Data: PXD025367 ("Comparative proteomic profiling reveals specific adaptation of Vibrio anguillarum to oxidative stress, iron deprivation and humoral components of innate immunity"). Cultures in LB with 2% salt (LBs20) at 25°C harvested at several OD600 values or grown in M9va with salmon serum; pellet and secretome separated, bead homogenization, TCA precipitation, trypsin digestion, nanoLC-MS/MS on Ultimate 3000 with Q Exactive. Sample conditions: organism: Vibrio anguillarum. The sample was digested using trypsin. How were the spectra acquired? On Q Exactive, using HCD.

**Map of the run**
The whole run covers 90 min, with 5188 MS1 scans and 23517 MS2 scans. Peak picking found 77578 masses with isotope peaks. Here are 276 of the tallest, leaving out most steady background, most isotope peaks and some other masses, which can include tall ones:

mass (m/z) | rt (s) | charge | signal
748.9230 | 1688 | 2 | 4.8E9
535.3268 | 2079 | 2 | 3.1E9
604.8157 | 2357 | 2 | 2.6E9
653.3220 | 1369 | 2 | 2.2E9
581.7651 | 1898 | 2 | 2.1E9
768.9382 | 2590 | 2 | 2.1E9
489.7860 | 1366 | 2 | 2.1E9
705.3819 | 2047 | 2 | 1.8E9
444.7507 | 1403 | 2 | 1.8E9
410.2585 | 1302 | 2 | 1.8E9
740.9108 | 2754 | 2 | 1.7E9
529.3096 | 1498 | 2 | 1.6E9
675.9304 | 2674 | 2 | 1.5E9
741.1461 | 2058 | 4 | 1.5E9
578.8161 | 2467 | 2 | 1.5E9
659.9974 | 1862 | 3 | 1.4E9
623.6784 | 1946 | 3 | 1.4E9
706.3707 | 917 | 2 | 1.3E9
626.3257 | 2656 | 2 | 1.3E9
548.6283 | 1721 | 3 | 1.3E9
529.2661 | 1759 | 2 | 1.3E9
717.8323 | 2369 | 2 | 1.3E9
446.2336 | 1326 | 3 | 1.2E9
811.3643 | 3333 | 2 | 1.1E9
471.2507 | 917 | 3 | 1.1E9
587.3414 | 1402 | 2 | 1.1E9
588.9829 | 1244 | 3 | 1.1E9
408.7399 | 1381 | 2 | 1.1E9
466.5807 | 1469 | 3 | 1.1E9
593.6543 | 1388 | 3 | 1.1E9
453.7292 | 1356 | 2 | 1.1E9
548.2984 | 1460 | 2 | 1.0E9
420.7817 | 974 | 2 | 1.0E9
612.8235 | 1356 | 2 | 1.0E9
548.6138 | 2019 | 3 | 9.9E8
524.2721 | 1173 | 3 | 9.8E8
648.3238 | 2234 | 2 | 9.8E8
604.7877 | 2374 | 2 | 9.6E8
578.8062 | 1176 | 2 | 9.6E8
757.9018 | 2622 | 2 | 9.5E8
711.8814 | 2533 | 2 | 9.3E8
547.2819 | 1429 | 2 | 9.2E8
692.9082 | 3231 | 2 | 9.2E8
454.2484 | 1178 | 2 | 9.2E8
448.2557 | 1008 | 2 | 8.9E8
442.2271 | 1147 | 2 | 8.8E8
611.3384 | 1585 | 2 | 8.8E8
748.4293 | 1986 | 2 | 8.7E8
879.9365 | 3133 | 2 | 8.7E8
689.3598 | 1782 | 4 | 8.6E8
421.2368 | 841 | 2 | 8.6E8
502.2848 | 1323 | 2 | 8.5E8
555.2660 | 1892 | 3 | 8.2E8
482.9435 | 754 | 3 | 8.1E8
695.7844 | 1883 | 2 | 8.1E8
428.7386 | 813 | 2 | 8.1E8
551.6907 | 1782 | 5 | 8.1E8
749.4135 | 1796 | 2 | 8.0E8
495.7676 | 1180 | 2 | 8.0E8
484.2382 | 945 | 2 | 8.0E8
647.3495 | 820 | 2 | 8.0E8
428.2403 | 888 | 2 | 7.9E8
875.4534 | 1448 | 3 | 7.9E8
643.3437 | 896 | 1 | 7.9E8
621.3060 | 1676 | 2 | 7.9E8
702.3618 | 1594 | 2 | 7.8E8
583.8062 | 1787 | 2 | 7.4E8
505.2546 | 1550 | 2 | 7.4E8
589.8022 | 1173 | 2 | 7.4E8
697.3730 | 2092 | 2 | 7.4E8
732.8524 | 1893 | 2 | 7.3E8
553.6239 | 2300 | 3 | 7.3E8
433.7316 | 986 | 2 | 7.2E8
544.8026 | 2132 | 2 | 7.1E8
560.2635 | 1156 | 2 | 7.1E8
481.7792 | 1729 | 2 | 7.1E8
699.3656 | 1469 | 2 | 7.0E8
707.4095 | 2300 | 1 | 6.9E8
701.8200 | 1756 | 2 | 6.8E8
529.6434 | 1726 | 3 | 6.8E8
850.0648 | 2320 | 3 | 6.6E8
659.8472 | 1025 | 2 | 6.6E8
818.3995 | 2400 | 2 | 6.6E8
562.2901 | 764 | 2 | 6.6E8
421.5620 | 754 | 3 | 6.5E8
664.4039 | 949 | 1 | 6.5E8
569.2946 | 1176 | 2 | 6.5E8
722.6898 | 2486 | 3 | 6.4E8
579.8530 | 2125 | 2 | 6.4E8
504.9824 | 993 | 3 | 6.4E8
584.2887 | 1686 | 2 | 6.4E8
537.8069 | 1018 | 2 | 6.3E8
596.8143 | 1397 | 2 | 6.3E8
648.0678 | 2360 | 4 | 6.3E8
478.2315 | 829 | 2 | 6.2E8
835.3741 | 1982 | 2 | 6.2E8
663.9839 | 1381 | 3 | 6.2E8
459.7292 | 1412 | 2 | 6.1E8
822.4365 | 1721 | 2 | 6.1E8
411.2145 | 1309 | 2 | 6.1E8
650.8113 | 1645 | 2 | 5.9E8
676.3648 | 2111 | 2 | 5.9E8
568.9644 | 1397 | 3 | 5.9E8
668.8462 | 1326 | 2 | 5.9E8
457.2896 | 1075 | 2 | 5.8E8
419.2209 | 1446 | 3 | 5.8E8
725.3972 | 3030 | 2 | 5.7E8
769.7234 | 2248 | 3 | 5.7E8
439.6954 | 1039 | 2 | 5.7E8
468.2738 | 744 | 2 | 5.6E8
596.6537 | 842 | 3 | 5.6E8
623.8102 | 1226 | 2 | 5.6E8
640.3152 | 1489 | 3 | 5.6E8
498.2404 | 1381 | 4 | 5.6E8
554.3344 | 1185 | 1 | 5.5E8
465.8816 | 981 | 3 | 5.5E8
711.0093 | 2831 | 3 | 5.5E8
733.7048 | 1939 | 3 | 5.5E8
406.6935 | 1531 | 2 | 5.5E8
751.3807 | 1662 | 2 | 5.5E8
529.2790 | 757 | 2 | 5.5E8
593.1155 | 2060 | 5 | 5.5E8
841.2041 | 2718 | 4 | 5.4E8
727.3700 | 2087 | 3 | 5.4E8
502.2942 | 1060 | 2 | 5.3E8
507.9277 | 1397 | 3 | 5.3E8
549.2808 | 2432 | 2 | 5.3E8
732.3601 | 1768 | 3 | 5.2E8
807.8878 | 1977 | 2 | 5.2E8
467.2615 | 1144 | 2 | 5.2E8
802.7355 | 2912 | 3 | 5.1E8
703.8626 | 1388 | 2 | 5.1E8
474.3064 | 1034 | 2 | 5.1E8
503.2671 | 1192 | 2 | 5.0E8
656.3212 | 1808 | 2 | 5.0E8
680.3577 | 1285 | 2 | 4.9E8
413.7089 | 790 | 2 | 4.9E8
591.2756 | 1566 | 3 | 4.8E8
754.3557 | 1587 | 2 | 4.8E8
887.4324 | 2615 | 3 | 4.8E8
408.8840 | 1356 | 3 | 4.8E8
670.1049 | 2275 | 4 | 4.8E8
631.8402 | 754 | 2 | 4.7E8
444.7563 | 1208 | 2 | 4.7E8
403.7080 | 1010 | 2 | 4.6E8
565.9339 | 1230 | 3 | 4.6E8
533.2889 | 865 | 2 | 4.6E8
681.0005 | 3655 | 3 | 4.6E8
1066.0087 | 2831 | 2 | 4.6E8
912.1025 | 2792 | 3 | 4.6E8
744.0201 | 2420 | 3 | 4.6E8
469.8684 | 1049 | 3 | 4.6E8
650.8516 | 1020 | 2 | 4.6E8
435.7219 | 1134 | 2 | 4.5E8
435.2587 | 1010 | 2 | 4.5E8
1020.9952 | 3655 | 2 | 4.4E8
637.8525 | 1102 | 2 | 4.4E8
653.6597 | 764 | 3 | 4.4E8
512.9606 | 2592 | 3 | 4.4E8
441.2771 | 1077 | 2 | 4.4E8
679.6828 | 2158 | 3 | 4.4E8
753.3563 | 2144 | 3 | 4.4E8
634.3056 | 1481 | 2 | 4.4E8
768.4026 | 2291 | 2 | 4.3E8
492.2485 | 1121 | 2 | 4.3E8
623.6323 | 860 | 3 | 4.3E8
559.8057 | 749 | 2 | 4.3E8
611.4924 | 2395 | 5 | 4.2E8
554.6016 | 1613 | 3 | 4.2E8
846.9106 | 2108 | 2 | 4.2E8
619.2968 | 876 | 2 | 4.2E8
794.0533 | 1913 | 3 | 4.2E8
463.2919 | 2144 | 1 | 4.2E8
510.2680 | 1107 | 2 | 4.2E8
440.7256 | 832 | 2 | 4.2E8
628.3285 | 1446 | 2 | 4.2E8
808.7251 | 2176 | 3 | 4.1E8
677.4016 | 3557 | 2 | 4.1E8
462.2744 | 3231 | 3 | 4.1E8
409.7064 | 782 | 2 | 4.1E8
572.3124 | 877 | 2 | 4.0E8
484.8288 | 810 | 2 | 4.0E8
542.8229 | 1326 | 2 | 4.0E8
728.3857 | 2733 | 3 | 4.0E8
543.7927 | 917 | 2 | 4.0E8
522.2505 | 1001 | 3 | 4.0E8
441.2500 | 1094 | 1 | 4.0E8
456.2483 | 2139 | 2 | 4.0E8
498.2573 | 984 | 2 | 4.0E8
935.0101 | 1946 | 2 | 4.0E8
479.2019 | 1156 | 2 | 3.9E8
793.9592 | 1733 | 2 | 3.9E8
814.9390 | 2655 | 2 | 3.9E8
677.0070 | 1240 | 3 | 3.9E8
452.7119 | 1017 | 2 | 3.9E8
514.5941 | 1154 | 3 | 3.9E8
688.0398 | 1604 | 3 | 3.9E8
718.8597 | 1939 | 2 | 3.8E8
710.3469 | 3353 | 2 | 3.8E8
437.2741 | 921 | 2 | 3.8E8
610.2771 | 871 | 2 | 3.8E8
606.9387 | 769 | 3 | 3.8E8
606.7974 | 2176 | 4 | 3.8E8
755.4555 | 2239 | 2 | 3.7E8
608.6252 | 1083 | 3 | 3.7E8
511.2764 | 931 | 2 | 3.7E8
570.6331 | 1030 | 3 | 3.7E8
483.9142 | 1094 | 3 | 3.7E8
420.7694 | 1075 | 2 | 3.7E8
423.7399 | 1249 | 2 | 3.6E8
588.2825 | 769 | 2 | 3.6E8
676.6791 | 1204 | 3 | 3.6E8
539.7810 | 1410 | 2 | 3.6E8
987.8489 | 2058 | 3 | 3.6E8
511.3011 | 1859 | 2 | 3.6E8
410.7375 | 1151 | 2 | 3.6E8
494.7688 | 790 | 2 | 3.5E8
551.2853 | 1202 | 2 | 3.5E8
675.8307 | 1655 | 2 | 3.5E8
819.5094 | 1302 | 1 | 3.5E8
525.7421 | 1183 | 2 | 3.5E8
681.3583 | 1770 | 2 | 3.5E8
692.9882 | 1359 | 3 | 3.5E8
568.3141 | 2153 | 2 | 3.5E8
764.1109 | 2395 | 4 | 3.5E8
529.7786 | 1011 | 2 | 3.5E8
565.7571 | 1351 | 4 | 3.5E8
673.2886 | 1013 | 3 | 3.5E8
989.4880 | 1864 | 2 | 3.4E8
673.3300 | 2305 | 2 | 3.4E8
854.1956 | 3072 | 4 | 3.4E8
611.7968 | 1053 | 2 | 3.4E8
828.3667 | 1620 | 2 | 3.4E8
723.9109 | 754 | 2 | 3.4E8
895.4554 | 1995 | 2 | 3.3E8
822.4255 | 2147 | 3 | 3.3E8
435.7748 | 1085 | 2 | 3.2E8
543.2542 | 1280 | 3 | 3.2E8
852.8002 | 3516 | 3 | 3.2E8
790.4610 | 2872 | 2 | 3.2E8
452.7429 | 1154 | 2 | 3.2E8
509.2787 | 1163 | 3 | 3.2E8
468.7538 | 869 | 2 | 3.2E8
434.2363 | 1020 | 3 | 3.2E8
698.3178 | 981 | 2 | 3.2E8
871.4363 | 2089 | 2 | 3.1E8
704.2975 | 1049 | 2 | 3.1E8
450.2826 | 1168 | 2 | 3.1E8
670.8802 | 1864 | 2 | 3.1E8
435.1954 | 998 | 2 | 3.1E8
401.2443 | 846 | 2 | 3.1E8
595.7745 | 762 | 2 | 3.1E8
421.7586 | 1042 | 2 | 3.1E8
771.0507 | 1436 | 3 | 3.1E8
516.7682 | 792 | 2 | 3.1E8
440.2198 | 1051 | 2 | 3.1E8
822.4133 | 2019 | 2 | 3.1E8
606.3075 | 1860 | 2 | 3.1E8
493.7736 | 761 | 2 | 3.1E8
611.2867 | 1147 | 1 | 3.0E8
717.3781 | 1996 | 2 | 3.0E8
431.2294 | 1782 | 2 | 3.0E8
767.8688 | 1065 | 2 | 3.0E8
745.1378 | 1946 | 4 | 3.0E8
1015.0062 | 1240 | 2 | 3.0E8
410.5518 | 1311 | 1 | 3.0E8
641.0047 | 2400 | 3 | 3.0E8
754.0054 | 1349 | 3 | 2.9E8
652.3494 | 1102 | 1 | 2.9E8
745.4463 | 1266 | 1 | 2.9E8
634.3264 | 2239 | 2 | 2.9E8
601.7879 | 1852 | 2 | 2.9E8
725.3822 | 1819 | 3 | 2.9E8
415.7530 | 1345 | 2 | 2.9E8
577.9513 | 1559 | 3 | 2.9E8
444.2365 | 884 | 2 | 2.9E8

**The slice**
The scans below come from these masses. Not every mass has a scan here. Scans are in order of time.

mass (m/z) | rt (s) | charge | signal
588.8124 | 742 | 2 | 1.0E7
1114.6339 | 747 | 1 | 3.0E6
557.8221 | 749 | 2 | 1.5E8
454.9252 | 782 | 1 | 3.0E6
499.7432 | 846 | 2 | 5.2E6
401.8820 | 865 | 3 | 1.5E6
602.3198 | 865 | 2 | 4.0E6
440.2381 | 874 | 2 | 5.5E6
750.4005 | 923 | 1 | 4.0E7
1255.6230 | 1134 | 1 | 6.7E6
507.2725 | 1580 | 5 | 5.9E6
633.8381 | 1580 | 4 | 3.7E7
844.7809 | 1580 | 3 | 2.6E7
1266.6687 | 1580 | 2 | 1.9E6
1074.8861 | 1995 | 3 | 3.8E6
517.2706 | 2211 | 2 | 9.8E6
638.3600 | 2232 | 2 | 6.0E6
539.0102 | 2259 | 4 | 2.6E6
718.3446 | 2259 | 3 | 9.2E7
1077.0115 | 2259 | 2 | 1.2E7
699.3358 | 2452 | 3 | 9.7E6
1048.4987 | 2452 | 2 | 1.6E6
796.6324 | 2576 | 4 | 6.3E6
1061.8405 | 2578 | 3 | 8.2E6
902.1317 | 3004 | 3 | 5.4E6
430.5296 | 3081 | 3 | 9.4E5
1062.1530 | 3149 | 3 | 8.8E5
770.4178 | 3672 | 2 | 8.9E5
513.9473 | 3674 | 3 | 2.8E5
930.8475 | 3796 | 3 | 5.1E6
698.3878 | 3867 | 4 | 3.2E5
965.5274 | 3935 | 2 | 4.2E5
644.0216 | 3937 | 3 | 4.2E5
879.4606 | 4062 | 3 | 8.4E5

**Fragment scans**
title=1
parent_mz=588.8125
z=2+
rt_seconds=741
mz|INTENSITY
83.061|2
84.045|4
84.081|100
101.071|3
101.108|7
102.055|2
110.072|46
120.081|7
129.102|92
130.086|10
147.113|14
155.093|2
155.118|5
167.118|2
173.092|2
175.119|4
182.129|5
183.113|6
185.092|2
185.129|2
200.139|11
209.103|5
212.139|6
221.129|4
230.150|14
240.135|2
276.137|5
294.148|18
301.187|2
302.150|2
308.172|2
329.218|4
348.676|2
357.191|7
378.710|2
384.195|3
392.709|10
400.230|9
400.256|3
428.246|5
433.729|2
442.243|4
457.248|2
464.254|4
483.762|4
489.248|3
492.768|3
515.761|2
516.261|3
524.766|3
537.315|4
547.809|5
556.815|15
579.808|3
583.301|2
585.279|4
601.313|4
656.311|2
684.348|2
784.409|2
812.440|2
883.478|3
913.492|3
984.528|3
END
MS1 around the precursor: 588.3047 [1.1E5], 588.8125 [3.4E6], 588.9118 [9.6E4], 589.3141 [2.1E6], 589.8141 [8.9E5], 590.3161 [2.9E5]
Marked peaks:
147.11 → y1
294.15 → y2
464.25 → y4
601.31 → y5
489.25 → y8++
524.77 → y9++
200.14 → b2
301.19 → b3
357.19 → b6++
784.41 → b7
392.71 → b7++
883.48 → b8
442.24 → b8++
515.76 → b9++
129.10 → y1-H2O
130.09 → y1-NH3
230.15 → y2-CH4SO
276.14 → y2-H2O
329.22 → y3-CH4SO
400.26 → y4-CH4SO
537.32 → y5-CH4SO
812.44 → y7-CH4SO
913.49 → y8-CH4SO
457.25 → y8-CH4SO++
984.53 → y9-CH4SO
492.77 → y9-CH4SO++
182.13 → b2-H2O
183.11 → b2-NH3
348.68 → b6-NH3++
384.20 → b7-NH3++
433.73 → b8-NH3++
101.11 → a1
556.82 → p-CH4SO++
579.81 → p-H2O++
308.17 → int HAV
84.05 → imm(Q-NH3)
84.08 → imm(K-NH3)
101.07 → imm(Q)
110.07 → imm(H)
120.08 → imm(F)
516.26 → b9++ 13C
What it could be:
#1 KATFQHAVM(ox)K (99%)

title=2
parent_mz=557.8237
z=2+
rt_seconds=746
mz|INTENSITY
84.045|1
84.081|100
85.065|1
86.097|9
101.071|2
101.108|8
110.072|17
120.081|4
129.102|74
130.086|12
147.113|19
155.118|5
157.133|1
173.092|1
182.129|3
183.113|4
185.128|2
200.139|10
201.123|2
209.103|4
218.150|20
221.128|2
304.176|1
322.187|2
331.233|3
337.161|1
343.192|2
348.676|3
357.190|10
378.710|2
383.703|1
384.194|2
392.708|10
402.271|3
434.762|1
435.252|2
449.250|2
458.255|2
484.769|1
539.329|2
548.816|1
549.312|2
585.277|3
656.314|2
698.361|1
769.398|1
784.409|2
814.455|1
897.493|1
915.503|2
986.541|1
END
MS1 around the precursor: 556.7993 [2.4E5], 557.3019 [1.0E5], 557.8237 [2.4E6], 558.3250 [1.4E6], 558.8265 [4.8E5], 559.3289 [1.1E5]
Marked peaks:
147.11 → y1
218.15 → y2
331.23 → y3
402.27 → y4
539.33 → y5
814.46 → y7
915.50 → y8
458.26 → y8++
986.54 → y9
200.14 → b2
357.19 → b6++
784.41 → b7
392.71 → b7++
897.49 → b8
449.25 → b8++
484.77 → b9++
129.10 → y1-H2O
130.09 → y1-NH3
201.12 → y2-NH3
182.13 → b2-H2O
183.11 → b2-NH3
348.68 → b6-NH3++
383.70 → b7-H2O++
384.19 → b7-NH3++
101.11 → a1
548.82 → p-H2O++
549.31 → p-NH3++
157.13 → int AI-CO
173.09 → int AT
185.13 → int AI
209.10 → int HA
322.19 → int HAI
337.16 → int QHA
84.05 → imm(Q-NH3)
84.08 → imm(K-NH3)
86.10 → imm(L/I)
101.07 → imm(Q)
110.07 → imm(H)
120.08 → imm(F)
What it could be:
#1 KATFQHAIAK (99%)

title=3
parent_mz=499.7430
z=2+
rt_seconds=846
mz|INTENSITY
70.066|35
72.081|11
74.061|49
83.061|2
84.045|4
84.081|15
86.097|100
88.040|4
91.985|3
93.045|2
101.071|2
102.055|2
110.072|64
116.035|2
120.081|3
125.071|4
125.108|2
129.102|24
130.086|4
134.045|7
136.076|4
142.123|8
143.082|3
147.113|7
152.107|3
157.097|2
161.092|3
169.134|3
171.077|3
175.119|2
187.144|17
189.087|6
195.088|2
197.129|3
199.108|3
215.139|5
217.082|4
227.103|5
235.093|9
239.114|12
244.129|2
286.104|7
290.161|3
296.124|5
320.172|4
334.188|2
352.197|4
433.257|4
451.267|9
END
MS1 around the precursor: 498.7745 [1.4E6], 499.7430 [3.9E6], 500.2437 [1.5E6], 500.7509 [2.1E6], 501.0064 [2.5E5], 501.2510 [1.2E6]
Marked peaks:
134.05 → y1
235.09 → y2
239.11 → b2
352.20 → b3
451.27 → b4
116.04 → y1-H2O
217.08 → y2-H2O
334.19 → b3-H2O
433.26 → b4-H2O
161.09 → int ST-CO
169.13 → int VP-CO
171.08 → int ST-H2O
187.14 → int TI-CO
189.09 → int ST
197.13 → int VP
199.11 → int PE-CO
215.14 → int TI
227.10 → int PE
70.07 → imm(P)
72.08 → imm(V)
74.06 → imm(T)
84.05 → imm(E-H2O)
86.10 → imm(L/I)
88.04 → imm(D)
102.06 → imm(E)
110.07 → imm(H)
What it could be:
#1 HTIVPESTD (60%)
#2 anything else (40%)

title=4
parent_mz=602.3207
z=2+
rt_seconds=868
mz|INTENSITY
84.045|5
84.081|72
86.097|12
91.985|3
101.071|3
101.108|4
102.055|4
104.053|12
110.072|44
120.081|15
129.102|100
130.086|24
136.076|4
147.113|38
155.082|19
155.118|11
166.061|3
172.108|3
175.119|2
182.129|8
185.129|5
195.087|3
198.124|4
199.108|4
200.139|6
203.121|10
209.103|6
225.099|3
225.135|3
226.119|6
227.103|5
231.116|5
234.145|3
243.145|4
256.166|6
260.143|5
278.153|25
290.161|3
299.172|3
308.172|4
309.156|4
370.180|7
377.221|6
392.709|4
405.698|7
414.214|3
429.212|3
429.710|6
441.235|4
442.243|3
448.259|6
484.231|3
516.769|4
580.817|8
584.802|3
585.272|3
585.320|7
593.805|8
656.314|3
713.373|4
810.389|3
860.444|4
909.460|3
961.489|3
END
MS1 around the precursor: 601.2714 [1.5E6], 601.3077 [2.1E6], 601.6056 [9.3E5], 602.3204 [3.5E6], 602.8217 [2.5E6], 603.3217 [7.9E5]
Marked peaks:
147.11 → y1
278.15 → y2
377.22 → y3
448.26 → y4
585.32 → y5
713.37 → y6
860.44 → y7
961.49 → y8
516.77 → y9++
172.11 → b1
243.15 → b2
414.21 → b7++
129.10 → y1-H2O
130.09 → y1-NH3
260.14 → y2-H2O
225.14 → b2-H2O
226.12 → b2-NH3
370.18 → b6-NH3++
810.39 → b7-NH3
405.70 → b7-NH3++
909.46 → b8-NH3
593.81 → p-NH3++
308.17 → int HAV
484.23 → int FQHA
84.05 → imm(Q-NH3)
84.08 → imm(K-NH3)
101.07 → imm(Q)
101.11 → imm(K)
104.05 → imm(M)
110.07 → imm(H)
120.08 → imm(F)
What it could be:
#1 (carb)-KATFQHAVMK (90%)

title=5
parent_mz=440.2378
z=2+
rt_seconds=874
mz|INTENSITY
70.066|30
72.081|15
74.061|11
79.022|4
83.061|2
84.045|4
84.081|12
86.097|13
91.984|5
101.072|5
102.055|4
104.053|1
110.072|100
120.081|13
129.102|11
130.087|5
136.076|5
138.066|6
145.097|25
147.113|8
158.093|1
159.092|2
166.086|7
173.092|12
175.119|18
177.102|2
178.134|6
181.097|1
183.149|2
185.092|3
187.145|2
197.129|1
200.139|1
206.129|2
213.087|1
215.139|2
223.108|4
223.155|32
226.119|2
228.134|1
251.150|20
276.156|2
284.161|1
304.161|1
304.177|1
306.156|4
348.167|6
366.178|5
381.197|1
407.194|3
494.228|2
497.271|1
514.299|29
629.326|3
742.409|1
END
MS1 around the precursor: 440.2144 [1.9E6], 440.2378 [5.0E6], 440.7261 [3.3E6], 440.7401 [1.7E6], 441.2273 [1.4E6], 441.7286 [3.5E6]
Marked peaks:
175.12 → y1
304.16 → y2
514.30 → y4
629.33 → y5
742.41 → y6
251.15 → b2
366.18 → b3
158.09 → y1-NH3
497.27 → y4-NH3
348.17 → b3-H2O
223.16 → a2
185.09 → int DP-CO
213.09 → int DP
70.07 → imm(P)
84.05 → imm(E-H2O)
86.10 → imm(L/I)
102.06 → imm(E)
110.07 → imm(H)
What it could be:
#1 HLDPLER (99%)

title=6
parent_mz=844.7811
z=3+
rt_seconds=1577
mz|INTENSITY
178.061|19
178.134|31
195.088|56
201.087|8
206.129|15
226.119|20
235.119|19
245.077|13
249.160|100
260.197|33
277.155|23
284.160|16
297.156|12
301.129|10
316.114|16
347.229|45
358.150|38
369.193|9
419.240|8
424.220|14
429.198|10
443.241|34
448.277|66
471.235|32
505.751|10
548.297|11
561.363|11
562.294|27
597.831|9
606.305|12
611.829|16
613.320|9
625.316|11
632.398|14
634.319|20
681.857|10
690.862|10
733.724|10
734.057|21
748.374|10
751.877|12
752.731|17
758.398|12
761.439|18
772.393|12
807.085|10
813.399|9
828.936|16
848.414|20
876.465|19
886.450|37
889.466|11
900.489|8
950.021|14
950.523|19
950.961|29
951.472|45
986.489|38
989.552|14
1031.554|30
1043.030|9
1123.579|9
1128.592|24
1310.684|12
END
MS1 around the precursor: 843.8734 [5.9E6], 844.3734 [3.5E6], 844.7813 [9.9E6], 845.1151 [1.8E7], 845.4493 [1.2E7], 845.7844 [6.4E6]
Marked peaks:
260.20 → y2
347.23 → y3
448.28 → y4
561.36 → y5
632.40 → y6
761.44 → y7
876.47 → y8
989.55 → y9
1310.68 → y12
900.49 → y16++
950.02 → y17++
1031.55 → y18++
733.72 → y19+++
1128.59 → y20++
752.73 → y20+++
807.09 → y21+++
277.16 → b2
471.24 → b4
889.47 → b7
1123.58 → b9
562.29 → b9++
611.83 → b10++
690.86 → b12++
772.39 → b13++
828.94 → b14++
886.45 → b15++
986.49 → b17++
1043.03 → b18++
681.86 → b12-H2O++
249.16 → a2
443.24 → a4
195.09 → int GH
201.09 → int EA
235.12 → int PH
245.08 → int DE
301.13 → int HY
316.11 → int DEA
358.15 → int YGH
419.24 → int YVR
429.20 → int LDEA
734.06 → y19+++ 13C
950.52 → y17++ 13C
What it could be:
#1 LYGHYVRPHVGTYLDEAITSIK (99%)

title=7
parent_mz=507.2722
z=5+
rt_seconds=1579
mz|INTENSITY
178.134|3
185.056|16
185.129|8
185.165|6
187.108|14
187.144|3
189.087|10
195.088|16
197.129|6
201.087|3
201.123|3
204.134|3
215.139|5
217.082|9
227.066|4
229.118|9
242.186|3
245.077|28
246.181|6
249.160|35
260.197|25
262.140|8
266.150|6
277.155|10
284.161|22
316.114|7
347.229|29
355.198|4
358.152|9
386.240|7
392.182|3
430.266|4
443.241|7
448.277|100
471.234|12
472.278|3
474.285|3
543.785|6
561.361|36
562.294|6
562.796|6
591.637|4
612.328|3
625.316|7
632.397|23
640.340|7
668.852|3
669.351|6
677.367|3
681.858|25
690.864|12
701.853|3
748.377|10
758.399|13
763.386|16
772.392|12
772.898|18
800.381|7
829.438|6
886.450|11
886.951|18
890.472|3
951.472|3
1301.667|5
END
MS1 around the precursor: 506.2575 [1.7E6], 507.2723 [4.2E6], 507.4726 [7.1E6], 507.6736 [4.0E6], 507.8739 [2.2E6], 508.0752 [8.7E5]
Same neutral mass as scan 6, at another charge and at about the same time. Shared peaks include scan 6's b12++, b13++, b15++, y2, y3, y4, y5 and y6.
Marked peaks:
260.20 → y2
347.23 → y3
448.28 → y4
561.36 → y5
632.40 → y6
277.16 → b2
471.23 → b4
562.29 → b9++
640.34 → b11++
690.86 → b12++
772.39 → b13++
886.45 → b15++
242.19 → y2-H2O
430.27 → y4-H2O
681.86 → b12-H2O++
763.39 → b13-H2O++
249.16 → a2
443.24 → a4
185.13 → int AI
187.14 → int IT-CO
189.09 → int TS
195.09 → int GH
197.13 → int IT-H2O
201.09 → int EA
201.12 → int SI
215.14 → int IT
217.08 → int DE-CO
227.07 → int DE-H2O
229.12 → int LD
245.08 → int DE
316.11 → int DEA
358.15 → int YGH
392.18 → int YLD
562.80 → b9++ 13C
772.90 → b13++ 13C
886.95 → b15++ 13C
What it could be:
#1 LYGHYVRPHVGTYLDEAITSIK (99%)

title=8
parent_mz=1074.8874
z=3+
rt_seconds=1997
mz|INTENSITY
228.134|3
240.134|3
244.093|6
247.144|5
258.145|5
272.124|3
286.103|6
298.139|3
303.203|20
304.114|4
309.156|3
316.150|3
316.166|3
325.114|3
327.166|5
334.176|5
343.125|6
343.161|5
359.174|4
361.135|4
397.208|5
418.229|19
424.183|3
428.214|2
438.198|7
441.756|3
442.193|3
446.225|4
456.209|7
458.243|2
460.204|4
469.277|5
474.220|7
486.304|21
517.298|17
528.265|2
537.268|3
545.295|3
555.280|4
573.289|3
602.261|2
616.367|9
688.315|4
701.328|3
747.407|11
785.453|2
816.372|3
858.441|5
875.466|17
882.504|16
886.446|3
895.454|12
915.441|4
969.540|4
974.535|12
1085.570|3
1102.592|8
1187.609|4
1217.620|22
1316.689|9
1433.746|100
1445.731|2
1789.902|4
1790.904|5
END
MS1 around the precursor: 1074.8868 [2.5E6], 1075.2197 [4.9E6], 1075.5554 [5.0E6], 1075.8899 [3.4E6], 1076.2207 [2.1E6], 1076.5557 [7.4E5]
Marked peaks: no ion series assigned
What it could be: unassigned

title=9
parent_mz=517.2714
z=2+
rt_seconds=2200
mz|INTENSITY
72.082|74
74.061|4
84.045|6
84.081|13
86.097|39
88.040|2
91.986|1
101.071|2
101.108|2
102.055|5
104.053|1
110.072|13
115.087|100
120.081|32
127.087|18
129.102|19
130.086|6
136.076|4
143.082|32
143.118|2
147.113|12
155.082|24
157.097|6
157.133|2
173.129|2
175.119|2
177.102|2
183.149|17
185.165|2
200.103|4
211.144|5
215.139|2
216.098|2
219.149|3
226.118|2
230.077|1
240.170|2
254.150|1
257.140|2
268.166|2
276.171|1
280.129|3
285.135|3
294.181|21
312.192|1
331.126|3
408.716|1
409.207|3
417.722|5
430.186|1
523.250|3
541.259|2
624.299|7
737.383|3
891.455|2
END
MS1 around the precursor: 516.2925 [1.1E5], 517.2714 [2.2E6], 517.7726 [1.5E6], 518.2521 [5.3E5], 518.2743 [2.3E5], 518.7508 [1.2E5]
Marked peaks:
147.11 → y1
294.18 → y2
409.21 → y3
523.25 → y4
624.30 → y5
737.38 → y6
417.72 → y7++
891.46 → y8
143.08 → b1
200.10 → b2
129.10 → y1-H2O
130.09 → y1-NH3
276.17 → y2-H2O
408.72 → y7-H2O++
115.09 → a1
127.09 → int GP-CO
155.08 → int GP
183.15 → int PL-CO
211.14 → int PL
215.14 → int LT
216.10 → int TN
230.08 → int ND
268.17 → int GPL
312.19 → int PLT
331.13 → int TND
541.26 → int PLTND
72.08 → imm(V)
74.06 → imm(T)
84.08 → imm(K-NH3)
86.10 → imm(L/I)
88.04 → imm(D)
101.11 → imm(K)
120.08 → imm(F)
What it could be:
#1 (carb)-VGPLTNDFK (90%)

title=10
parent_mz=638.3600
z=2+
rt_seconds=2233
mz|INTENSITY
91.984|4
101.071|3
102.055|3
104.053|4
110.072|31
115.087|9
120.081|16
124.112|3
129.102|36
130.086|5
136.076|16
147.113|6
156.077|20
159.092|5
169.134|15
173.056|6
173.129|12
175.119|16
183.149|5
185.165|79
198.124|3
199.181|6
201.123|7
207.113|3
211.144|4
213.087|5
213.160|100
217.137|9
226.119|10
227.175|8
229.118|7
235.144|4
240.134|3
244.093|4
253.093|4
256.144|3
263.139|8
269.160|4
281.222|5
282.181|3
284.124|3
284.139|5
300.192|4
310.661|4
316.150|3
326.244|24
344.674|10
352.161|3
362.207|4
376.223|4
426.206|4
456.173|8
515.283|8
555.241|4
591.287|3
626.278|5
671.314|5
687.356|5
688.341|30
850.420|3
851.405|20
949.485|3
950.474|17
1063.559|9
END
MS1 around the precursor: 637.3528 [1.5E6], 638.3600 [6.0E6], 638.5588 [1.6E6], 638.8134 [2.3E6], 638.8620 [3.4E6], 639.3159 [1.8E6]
Marked peaks:
175.12 → y1
591.29 → y4
688.34 → y5
344.67 → y5++
851.41 → y6
426.21 → y6++
950.47 → y7
1063.56 → y8
213.16 → b2
326.24 → b3
671.31 → y5-NH3
185.17 → a2
199.18 → int LI-CO
227.18 → int LI
235.14 → int VY-CO
256.14 → int PW-CO
263.14 → int VY
284.14 → int PW
376.22 → int IVY
136.08 → imm(Y)
159.09 → imm(W)
What it could be:
#1 VLIVYPWTQ(deam)R (95%)

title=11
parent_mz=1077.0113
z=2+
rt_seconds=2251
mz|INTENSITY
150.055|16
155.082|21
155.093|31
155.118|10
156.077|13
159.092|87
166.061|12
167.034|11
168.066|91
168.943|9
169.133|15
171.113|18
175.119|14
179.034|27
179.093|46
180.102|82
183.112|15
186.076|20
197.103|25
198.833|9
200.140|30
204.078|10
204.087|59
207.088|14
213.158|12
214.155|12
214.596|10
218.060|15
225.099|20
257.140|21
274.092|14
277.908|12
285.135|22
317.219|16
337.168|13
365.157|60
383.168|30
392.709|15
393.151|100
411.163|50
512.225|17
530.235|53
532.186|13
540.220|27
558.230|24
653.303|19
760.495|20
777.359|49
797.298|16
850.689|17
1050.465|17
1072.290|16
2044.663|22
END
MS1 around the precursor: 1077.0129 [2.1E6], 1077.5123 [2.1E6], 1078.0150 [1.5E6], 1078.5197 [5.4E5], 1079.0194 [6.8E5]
Marked peaks:
317.22 → y3
777.36 → y7
1050.47 → y9
411.16 → b4
558.23 → b5
393.15 → b4-H2O
540.22 → b5-H2O
653.30 → b6-H2O
383.17 → a4
530.24 → a5
159.09 → imm(W)
What it could be:
#1 EGSHFIYGIVSWGDQC(cam)GLK (90%)

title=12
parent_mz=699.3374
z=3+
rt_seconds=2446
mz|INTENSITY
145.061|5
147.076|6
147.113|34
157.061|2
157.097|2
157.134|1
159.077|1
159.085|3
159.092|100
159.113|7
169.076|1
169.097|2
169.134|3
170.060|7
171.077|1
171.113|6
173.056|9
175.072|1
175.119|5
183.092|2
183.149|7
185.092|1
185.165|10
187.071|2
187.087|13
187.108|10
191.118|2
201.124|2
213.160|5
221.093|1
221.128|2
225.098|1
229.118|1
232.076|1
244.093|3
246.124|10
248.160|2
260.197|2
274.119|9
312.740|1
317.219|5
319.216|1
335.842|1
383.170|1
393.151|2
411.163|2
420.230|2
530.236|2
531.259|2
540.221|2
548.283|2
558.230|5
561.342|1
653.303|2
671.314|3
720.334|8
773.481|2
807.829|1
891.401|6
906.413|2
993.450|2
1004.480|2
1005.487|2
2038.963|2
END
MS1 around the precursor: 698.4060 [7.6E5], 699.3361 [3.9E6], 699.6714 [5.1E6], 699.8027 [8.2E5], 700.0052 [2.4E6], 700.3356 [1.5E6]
Relative to scan 11, the neutral mass is about 57.02 Da lighter. Recurring here: that scan's b4, b5 and y3. Shifted by that mass: scan 11's y7 to 720.33, y9 to 993.45.
Marked peaks:
147.11 → y1
260.20 → y2
317.22 → y3
159.11 → y3++
420.23 → y4
548.28 → y5
720.33 → y7
906.41 → y8
993.45 → y9
187.07 → b2
411.16 → b4
558.23 → b5
671.31 → b6
891.40 → b8
1004.48 → b9
531.26 → y5-NH3
393.15 → b4-H2O
540.22 → b5-H2O
653.30 → b6-H2O
159.08 → a2
383.17 → a4
530.24 → a5
145.06 → int GS
169.10 → int VS-H2O
171.11 → int GI
173.06 → int GD
185.17 → int IV-CO
187.11 → int VS
213.16 → int IV
221.09 → int YG
225.10 → int SH
232.08 → int QC
244.09 → int DQ
246.12 → int SW-CO
274.12 → int SW
159.09 → imm(W)
1005.49 → b9 13C
What it could be:
#1 EGSHFIYGIVSWGDQCGLK (99%)

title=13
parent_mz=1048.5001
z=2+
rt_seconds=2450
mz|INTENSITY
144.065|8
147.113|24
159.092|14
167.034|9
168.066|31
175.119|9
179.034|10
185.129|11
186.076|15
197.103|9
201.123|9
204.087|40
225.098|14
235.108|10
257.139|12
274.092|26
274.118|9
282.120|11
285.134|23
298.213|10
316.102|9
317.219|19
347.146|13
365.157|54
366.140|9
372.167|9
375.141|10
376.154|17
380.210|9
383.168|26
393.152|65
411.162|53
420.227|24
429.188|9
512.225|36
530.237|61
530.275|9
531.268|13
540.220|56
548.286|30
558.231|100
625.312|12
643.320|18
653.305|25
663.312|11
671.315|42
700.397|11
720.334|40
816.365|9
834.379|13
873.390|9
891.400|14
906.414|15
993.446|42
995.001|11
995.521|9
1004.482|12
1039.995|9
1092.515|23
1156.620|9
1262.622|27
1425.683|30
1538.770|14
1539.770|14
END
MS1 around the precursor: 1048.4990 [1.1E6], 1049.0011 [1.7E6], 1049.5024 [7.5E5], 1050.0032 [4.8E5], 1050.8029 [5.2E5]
The same neutral mass as scan 12, in a different charge state and at about the same time. Shared peaks include that scan's b9, y1, y3, y4, y5, y7, y8 and y9.
Marked peaks:
147.11 → y1
317.22 → y3
420.23 → y4
548.29 → y5
663.31 → y6
720.33 → y7
906.41 → y8
993.45 → y9
1092.52 → y10
1262.62 → y12
1425.68 → y13
1538.77 → y14
411.16 → b4
558.23 → b5
671.32 → b6
834.38 → b7
891.40 → b8
1004.48 → b9
393.15 → b4-H2O
540.22 → b5-H2O
653.31 → b6-H2O
816.37 → b7-H2O
873.39 → b8-H2O
383.17 → a4
530.24 → a5
643.32 → a6
1040.00 → p-NH3++
197.10 → int SH-CO
225.10 → int SH
257.14 → int HF-CO
274.12 → int SW
282.12 → int GSH
285.13 → int HF
372.17 → int SHF
429.19 → int GSHF
159.09 → imm(W)
1539.77 → y14 13C
What it could be:
#1 EGSHFIYGIVSWGDQCGLK (99%)

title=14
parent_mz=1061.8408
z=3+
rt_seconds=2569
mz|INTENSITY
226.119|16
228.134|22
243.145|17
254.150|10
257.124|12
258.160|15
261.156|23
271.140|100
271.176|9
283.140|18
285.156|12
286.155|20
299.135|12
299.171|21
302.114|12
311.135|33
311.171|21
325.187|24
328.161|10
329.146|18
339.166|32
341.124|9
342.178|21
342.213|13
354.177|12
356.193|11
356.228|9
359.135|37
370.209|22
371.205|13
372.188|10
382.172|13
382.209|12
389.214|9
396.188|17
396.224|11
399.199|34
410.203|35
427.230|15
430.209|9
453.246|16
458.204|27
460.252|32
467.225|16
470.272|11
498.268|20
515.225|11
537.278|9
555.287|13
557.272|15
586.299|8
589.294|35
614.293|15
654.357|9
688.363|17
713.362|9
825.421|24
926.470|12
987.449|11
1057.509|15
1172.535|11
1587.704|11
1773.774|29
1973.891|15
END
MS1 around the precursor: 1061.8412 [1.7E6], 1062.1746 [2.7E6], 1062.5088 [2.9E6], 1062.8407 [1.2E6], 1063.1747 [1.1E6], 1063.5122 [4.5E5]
Marked peaks:
261.16 → y2
389.21 → y3
460.25 → y4
589.29 → y5
688.36 → y6
825.42 → y7
926.47 → y8
1057.51 → y9
1172.54 → y10
1587.70 → y14
1773.77 → y16
1973.89 → y18
987.45 → y18++
271.14 → b3
342.18 → b4
399.20 → b5
498.27 → b6
555.29 → b7
654.36 → b8
371.21 → y3-H2O
372.19 → y3-NH3
382.17 → b5-NH3
537.28 → b7-H2O
243.15 → a3
470.27 → a6
228.13 → int AGV
257.12 → int QAG
258.16 → int WV-CO
285.16 → int AGVG
286.16 → int WV
302.11 → int DW
311.14 → int EAQ-H2O
328.16 → int AQAG
329.15 → int EAQ
356.19 → int QAGV
359.14 → int GDW
458.20 → int VGDW
467.23 → int THVE
What it could be:
#1 AAQAGVGVGDWVVSIGETNAEDMTHVEAQNK (99%)

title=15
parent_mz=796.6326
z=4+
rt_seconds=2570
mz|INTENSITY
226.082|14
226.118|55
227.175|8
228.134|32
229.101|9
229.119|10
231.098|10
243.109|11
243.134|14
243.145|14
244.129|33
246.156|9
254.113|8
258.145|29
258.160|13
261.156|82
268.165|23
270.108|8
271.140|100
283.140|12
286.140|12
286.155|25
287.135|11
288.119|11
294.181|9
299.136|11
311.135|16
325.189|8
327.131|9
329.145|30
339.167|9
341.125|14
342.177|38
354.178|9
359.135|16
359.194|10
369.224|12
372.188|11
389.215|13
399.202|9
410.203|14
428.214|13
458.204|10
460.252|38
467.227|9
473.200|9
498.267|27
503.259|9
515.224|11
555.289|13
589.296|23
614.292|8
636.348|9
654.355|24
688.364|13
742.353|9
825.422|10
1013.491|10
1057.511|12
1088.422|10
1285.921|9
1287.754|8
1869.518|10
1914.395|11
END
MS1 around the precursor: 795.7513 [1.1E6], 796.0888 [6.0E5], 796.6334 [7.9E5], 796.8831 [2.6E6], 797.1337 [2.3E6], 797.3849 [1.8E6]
Same neutral mass as scan 14, in a different charge state and at about the same time. Shared peaks include that scan's b8, y2, y3, y4, y5, y6, y7 and y9.
Marked peaks:
261.16 → y2
389.22 → y3
460.25 → y4
589.30 → y5
688.36 → y6
825.42 → y7
1057.51 → y9
271.14 → b3
342.18 → b4
399.20 → b5
498.27 → b6
555.29 → b7
654.36 → b8
244.13 → y2-NH3
372.19 → y3-NH3
254.11 → b3-NH3
636.35 → b8-H2O
243.15 → a3
228.13 → int AGV
229.12 → int VE
231.10 → int ET
243.11 → int QN
258.15 → int SIG
258.16 → int WV-CO
270.11 → int GET-H2O
286.16 → int WV
287.14 → int TNA
288.12 → int GET
311.14 → int EAQ-H2O
329.15 → int EAQ
359.14 → int GDW
428.21 → int VEAQ
458.20 → int VGDW
467.23 → int THVE
What it could be:
#1 AAQAGVGVGDWVVSIGETNAEDMTHVEAQNK (90%)

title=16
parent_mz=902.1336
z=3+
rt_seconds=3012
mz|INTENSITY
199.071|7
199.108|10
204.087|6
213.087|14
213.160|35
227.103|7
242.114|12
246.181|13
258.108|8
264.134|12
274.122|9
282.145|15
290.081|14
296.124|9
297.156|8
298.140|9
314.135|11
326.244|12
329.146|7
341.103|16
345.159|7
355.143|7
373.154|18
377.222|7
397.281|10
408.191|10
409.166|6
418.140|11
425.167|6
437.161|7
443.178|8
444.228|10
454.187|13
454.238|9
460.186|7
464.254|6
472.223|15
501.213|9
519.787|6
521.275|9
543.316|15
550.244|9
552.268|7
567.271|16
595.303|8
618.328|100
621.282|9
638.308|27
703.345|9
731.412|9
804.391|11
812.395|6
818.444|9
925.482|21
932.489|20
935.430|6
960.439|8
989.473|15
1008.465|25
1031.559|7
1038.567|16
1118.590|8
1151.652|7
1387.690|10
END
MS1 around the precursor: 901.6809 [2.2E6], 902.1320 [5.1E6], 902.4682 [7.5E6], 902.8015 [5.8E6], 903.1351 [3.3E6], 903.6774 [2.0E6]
Marked peaks:
246.18 → y2
377.22 → y3
464.25 → y4
521.28 → y5
618.33 → y6
731.41 → y7
818.44 → y8
932.49 → y9
1031.56 → y10
1118.59 → y11
213.16 → b2
326.24 → b3
397.28 → b4
925.48 → b9-H2O
1038.57 → b10-H2O
1151.65 → b11-H2O
242.11 → int PGS
329.15 → int QEA
373.15 → int PGSM
418.14 → int C(cam)EQ
444.23 → int IAMQ
460.19 → int AMQE
472.22 → int PGSMV
What it could be:
#1 VLIAMQEASLLC(cam)EQSVNSLPGSMVK (99%)

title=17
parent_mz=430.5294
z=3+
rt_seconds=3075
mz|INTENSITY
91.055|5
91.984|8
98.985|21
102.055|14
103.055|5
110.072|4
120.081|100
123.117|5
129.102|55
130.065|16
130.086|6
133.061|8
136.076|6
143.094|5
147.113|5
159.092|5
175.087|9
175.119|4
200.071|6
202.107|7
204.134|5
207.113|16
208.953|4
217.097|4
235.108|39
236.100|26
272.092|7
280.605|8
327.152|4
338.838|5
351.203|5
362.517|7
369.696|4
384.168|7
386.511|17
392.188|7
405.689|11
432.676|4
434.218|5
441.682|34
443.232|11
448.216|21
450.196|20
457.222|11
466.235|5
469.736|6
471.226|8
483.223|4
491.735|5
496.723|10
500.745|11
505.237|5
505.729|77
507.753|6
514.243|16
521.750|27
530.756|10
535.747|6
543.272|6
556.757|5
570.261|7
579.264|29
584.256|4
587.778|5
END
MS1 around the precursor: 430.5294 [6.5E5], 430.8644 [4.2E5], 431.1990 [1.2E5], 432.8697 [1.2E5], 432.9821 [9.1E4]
Marked peaks: no ion series assigned
What it could be: none found

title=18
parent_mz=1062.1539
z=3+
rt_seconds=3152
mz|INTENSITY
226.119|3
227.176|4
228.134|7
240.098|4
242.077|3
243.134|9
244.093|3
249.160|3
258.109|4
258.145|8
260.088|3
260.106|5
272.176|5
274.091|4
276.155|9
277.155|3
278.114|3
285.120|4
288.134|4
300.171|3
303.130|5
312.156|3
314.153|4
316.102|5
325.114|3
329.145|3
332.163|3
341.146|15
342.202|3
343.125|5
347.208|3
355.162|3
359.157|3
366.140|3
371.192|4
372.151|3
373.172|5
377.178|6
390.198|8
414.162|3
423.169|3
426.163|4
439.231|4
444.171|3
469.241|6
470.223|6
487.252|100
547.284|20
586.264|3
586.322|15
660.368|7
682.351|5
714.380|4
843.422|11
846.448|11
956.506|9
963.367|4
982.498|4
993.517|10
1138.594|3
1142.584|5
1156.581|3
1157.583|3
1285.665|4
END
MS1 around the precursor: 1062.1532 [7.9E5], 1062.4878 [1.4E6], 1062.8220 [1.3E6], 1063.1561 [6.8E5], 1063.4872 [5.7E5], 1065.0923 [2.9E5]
Marked peaks:
276.16 → y2
390.20 → y3
487.25 → y4
586.32 → y5
714.38 → y6
843.42 → y7
956.51 → y8
1142.58 → y9
260.09 → b3
963.37 → b10
258.15 → y2-H2O
373.17 → y3-NH3
469.24 → y4-H2O
470.22 → y4-NH3
242.08 → b3-H2O
343.13 → b4-H2O
444.17 → b5-H2O
227.18 → int LL
228.13 → int QV
240.10 → int EQ-H2O
243.13 → int LE
244.09 → int NE
249.16 → int YL-CO
258.11 → int EQ
260.11 → int QM
272.18 → int WI-CO
277.16 → int YL
285.12 → int SNT-H2O
288.13 → int TW
300.17 → int WI
303.13 → int SNT
341.15 → int PNE
371.19 → int IEQ
423.17 → int MQY
439.23 → int QVPN
What it could be:
#1 DGSTTDSNGQMQYLLESNTWIEQVPNEK (90%)

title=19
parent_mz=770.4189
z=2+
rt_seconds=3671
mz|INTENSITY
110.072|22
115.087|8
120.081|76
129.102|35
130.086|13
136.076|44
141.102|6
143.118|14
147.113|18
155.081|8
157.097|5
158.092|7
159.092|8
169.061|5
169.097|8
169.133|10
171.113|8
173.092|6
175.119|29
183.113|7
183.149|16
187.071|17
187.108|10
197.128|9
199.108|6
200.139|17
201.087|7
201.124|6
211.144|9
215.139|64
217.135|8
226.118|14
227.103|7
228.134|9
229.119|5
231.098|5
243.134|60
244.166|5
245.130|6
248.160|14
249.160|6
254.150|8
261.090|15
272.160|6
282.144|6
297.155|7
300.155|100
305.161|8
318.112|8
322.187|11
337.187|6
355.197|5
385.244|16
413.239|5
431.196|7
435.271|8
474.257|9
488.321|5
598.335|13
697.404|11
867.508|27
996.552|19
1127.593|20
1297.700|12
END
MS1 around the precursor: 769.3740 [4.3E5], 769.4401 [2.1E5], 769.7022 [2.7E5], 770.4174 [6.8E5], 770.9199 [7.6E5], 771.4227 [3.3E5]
Marked peaks:
175.12 → y1
322.19 → y2
435.27 → y3
598.34 → y4
697.40 → y5
867.51 → y7
996.55 → y8
1127.59 → y9
1297.70 → y11
243.13 → b2
300.16 → b3
413.24 → b4
158.09 → y1-NH3
305.16 → y2-NH3
282.14 → b3-H2O
215.14 → a2
272.16 → a3
385.24 → a4
143.12 → int GL-CO
169.06 → int EG-H2O
171.11 → int GL
187.07 → int EG
217.14 → int LM-CO
245.13 → int LM
261.09 → int ME
318.11 → int MEG
431.20 → int EGLM
120.08 → imm(F)
136.08 → imm(Y)
What it could be:
#1 IEGLMEGLVYIFR (99%)

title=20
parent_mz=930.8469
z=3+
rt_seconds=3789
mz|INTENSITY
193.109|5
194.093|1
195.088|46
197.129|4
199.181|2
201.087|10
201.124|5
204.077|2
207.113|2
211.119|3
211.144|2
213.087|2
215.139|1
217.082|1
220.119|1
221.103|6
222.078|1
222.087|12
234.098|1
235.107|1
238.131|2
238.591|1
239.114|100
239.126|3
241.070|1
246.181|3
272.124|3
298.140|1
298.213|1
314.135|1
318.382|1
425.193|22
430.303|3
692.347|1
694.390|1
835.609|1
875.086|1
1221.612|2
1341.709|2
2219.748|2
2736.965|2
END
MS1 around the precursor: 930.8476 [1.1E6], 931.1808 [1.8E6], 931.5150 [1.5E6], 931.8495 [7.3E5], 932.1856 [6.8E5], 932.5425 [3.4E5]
Marked peaks:
246.18 → y2
430.30 → y4
239.11 → b2
425.19 → b3
221.10 → b2-H2O
211.12 → a2
197.13 → int PV
201.09 → int EA
207.11 → int AY-CO
215.14 → int LT
217.08 → int SE
235.11 → int AY
298.21 → int ALL
What it could be:
#1 THWPVSENHLLTLEATAYALLALVK (60%)
#2 anything else (40%)

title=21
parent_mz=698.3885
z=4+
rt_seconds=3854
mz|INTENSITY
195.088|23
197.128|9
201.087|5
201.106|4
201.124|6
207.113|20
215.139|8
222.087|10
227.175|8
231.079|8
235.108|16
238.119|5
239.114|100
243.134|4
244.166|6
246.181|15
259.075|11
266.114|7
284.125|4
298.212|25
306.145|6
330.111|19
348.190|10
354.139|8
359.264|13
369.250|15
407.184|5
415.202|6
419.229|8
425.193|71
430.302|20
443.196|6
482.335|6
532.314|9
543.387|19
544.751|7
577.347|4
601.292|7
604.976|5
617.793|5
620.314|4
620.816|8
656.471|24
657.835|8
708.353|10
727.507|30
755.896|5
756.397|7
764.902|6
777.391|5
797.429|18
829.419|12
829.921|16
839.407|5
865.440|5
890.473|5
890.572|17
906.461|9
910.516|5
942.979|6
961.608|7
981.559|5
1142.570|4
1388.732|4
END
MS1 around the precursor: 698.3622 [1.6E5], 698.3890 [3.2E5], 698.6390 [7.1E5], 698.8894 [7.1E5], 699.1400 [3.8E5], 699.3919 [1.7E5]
Marked peaks:
246.18 → y2
359.26 → y3
430.30 → y4
543.39 → y5
656.47 → y6
727.51 → y7
890.57 → y8
961.61 → y9
239.11 → b2
425.19 → b3
708.35 → b6
544.75 → b9++
601.29 → b10++
657.84 → b11++
764.90 → b13++
829.42 → b14++
407.18 → b3-H2O
755.90 → b13-H2O++
906.46 → b16-H2O++
197.13 → int PV
201.09 → int EA
207.11 → int AY-CO
215.14 → int LT
227.18 → int LL
235.11 → int AY
243.13 → int LE
298.21 → int ALL
306.15 → int AYA
348.19 → int YAL
369.25 → int ALLA
419.23 → int AYAL
756.40 → b13-H2O++ 13C
829.92 → b14++ 13C
What it could be:
#1 THWPVSENHLLTLEATAYALLALVK (99%)

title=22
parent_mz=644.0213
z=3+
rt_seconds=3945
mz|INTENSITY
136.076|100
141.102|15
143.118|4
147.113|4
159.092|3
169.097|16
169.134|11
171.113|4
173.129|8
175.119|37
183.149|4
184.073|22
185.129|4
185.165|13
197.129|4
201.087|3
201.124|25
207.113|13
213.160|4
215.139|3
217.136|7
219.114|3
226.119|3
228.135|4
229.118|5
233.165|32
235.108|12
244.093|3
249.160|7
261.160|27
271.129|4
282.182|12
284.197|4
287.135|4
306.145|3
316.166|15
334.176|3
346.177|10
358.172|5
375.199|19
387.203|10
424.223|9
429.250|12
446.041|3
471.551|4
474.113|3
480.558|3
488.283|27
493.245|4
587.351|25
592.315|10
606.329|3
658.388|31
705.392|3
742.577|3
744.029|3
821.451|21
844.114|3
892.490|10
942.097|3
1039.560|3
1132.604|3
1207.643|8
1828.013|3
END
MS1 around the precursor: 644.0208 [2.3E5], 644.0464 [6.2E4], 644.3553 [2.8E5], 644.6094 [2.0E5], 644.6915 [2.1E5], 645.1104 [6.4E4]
Marked peaks:
175.12 → y1
375.20 → y3
488.28 → y4
587.35 → y5
658.39 → y6
821.45 → y7
892.49 → y8
1039.56 → y9
1207.64 → y11
261.16 → b2
424.22 → b3
287.14 → y2-NH3
358.17 → y3-NH3
606.33 → b5-H2O
705.39 → b6-H2O
233.17 → a2
141.10 → int PA-CO
143.12 → int AV-CO
169.10 → int PA
169.13 → int VP-CO
171.11 → int AV
173.13 → int LS-CO
185.13 → int IA
185.17 → int VI-CO
197.13 → int VP
201.09 → int AE
201.12 → int LS
207.11 → int AY-CO
213.16 → int VI
219.11 → int AF
235.11 → int AY
284.20 → int AVI
306.15 → int AYA
316.17 → int PAF
334.18 → int YAV
387.20 → int PAFA
136.08 → imm(Y)
What it could be:
#1 LFYLSVPAFAYAVIAER (99%)

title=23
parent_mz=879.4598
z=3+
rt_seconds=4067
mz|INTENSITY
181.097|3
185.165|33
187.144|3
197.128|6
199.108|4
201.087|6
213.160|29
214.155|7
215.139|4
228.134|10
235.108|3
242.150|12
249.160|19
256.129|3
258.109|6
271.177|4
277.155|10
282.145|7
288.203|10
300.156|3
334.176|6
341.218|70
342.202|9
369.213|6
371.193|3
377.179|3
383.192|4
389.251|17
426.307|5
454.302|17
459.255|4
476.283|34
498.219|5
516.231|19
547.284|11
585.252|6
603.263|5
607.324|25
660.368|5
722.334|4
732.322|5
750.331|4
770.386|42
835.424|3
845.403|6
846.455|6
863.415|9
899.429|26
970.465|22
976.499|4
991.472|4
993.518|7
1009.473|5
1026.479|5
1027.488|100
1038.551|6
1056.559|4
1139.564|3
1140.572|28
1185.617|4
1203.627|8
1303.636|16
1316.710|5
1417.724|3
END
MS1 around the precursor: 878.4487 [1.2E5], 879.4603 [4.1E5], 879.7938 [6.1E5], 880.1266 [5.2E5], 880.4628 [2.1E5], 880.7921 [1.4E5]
Marked peaks: no ion series assigned
What it could be: no peptide assigned

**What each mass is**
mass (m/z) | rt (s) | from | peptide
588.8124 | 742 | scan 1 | KATFQHAVM(ox)K
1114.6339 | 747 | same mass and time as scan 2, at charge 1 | KATFQHAIAK
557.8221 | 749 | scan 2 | KATFQHAIAK
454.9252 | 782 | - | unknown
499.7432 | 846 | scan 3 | HTIVPESTD (uncertain)
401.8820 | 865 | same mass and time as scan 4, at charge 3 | (carb)-KATFQHAVMK
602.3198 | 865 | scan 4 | (carb)-KATFQHAVMK
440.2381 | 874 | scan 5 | HLDPLER
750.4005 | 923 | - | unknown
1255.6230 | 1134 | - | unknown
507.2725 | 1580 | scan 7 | LYGHYVRPHVGTYLDEAITSIK
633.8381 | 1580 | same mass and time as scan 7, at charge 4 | LYGHYVRPHVGTYLDEAITSIK
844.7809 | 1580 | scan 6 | LYGHYVRPHVGTYLDEAITSIK
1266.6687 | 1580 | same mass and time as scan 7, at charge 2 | LYGHYVRPHVGTYLDEAITSIK
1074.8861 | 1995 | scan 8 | unknown
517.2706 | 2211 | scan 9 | (carb)-VGPLTNDFK
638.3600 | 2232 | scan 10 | VLIVYPWTQ(deam)R
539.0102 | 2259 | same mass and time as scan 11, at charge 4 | EGSHFIYGIVSWGDQC(cam)GLK
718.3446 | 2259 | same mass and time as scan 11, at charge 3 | EGSHFIYGIVSWGDQC(cam)GLK
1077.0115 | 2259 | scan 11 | EGSHFIYGIVSWGDQC(cam)GLK
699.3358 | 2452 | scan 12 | EGSHFIYGIVSWGDQCGLK
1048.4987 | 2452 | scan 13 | EGSHFIYGIVSWGDQCGLK
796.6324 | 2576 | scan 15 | AAQAGVGVGDWVVSIGETNAEDMTHVEAQNK
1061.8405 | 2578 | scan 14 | AAQAGVGVGDWVVSIGETNAEDMTHVEAQNK
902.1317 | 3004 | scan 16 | VLIAMQEASLLC(cam)EQSVNSLPGSMVK
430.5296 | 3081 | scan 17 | unknown
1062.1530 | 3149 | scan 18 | DGSTTDSNGQMQYLLESNTWIEQVPNEK
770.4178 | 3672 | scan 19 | IEGLMEGLVYIFR
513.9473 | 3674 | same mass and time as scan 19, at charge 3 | IEGLMEGLVYIFR
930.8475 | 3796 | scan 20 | THWPVSENHLLTLEATAYALLALVK (uncertain)
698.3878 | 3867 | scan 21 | THWPVSENHLLTLEATAYALLALVK
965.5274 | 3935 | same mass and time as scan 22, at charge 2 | LFYLSVPAFAYAVIAER
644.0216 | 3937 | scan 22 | LFYLSVPAFAYAVIAER
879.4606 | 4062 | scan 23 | unknown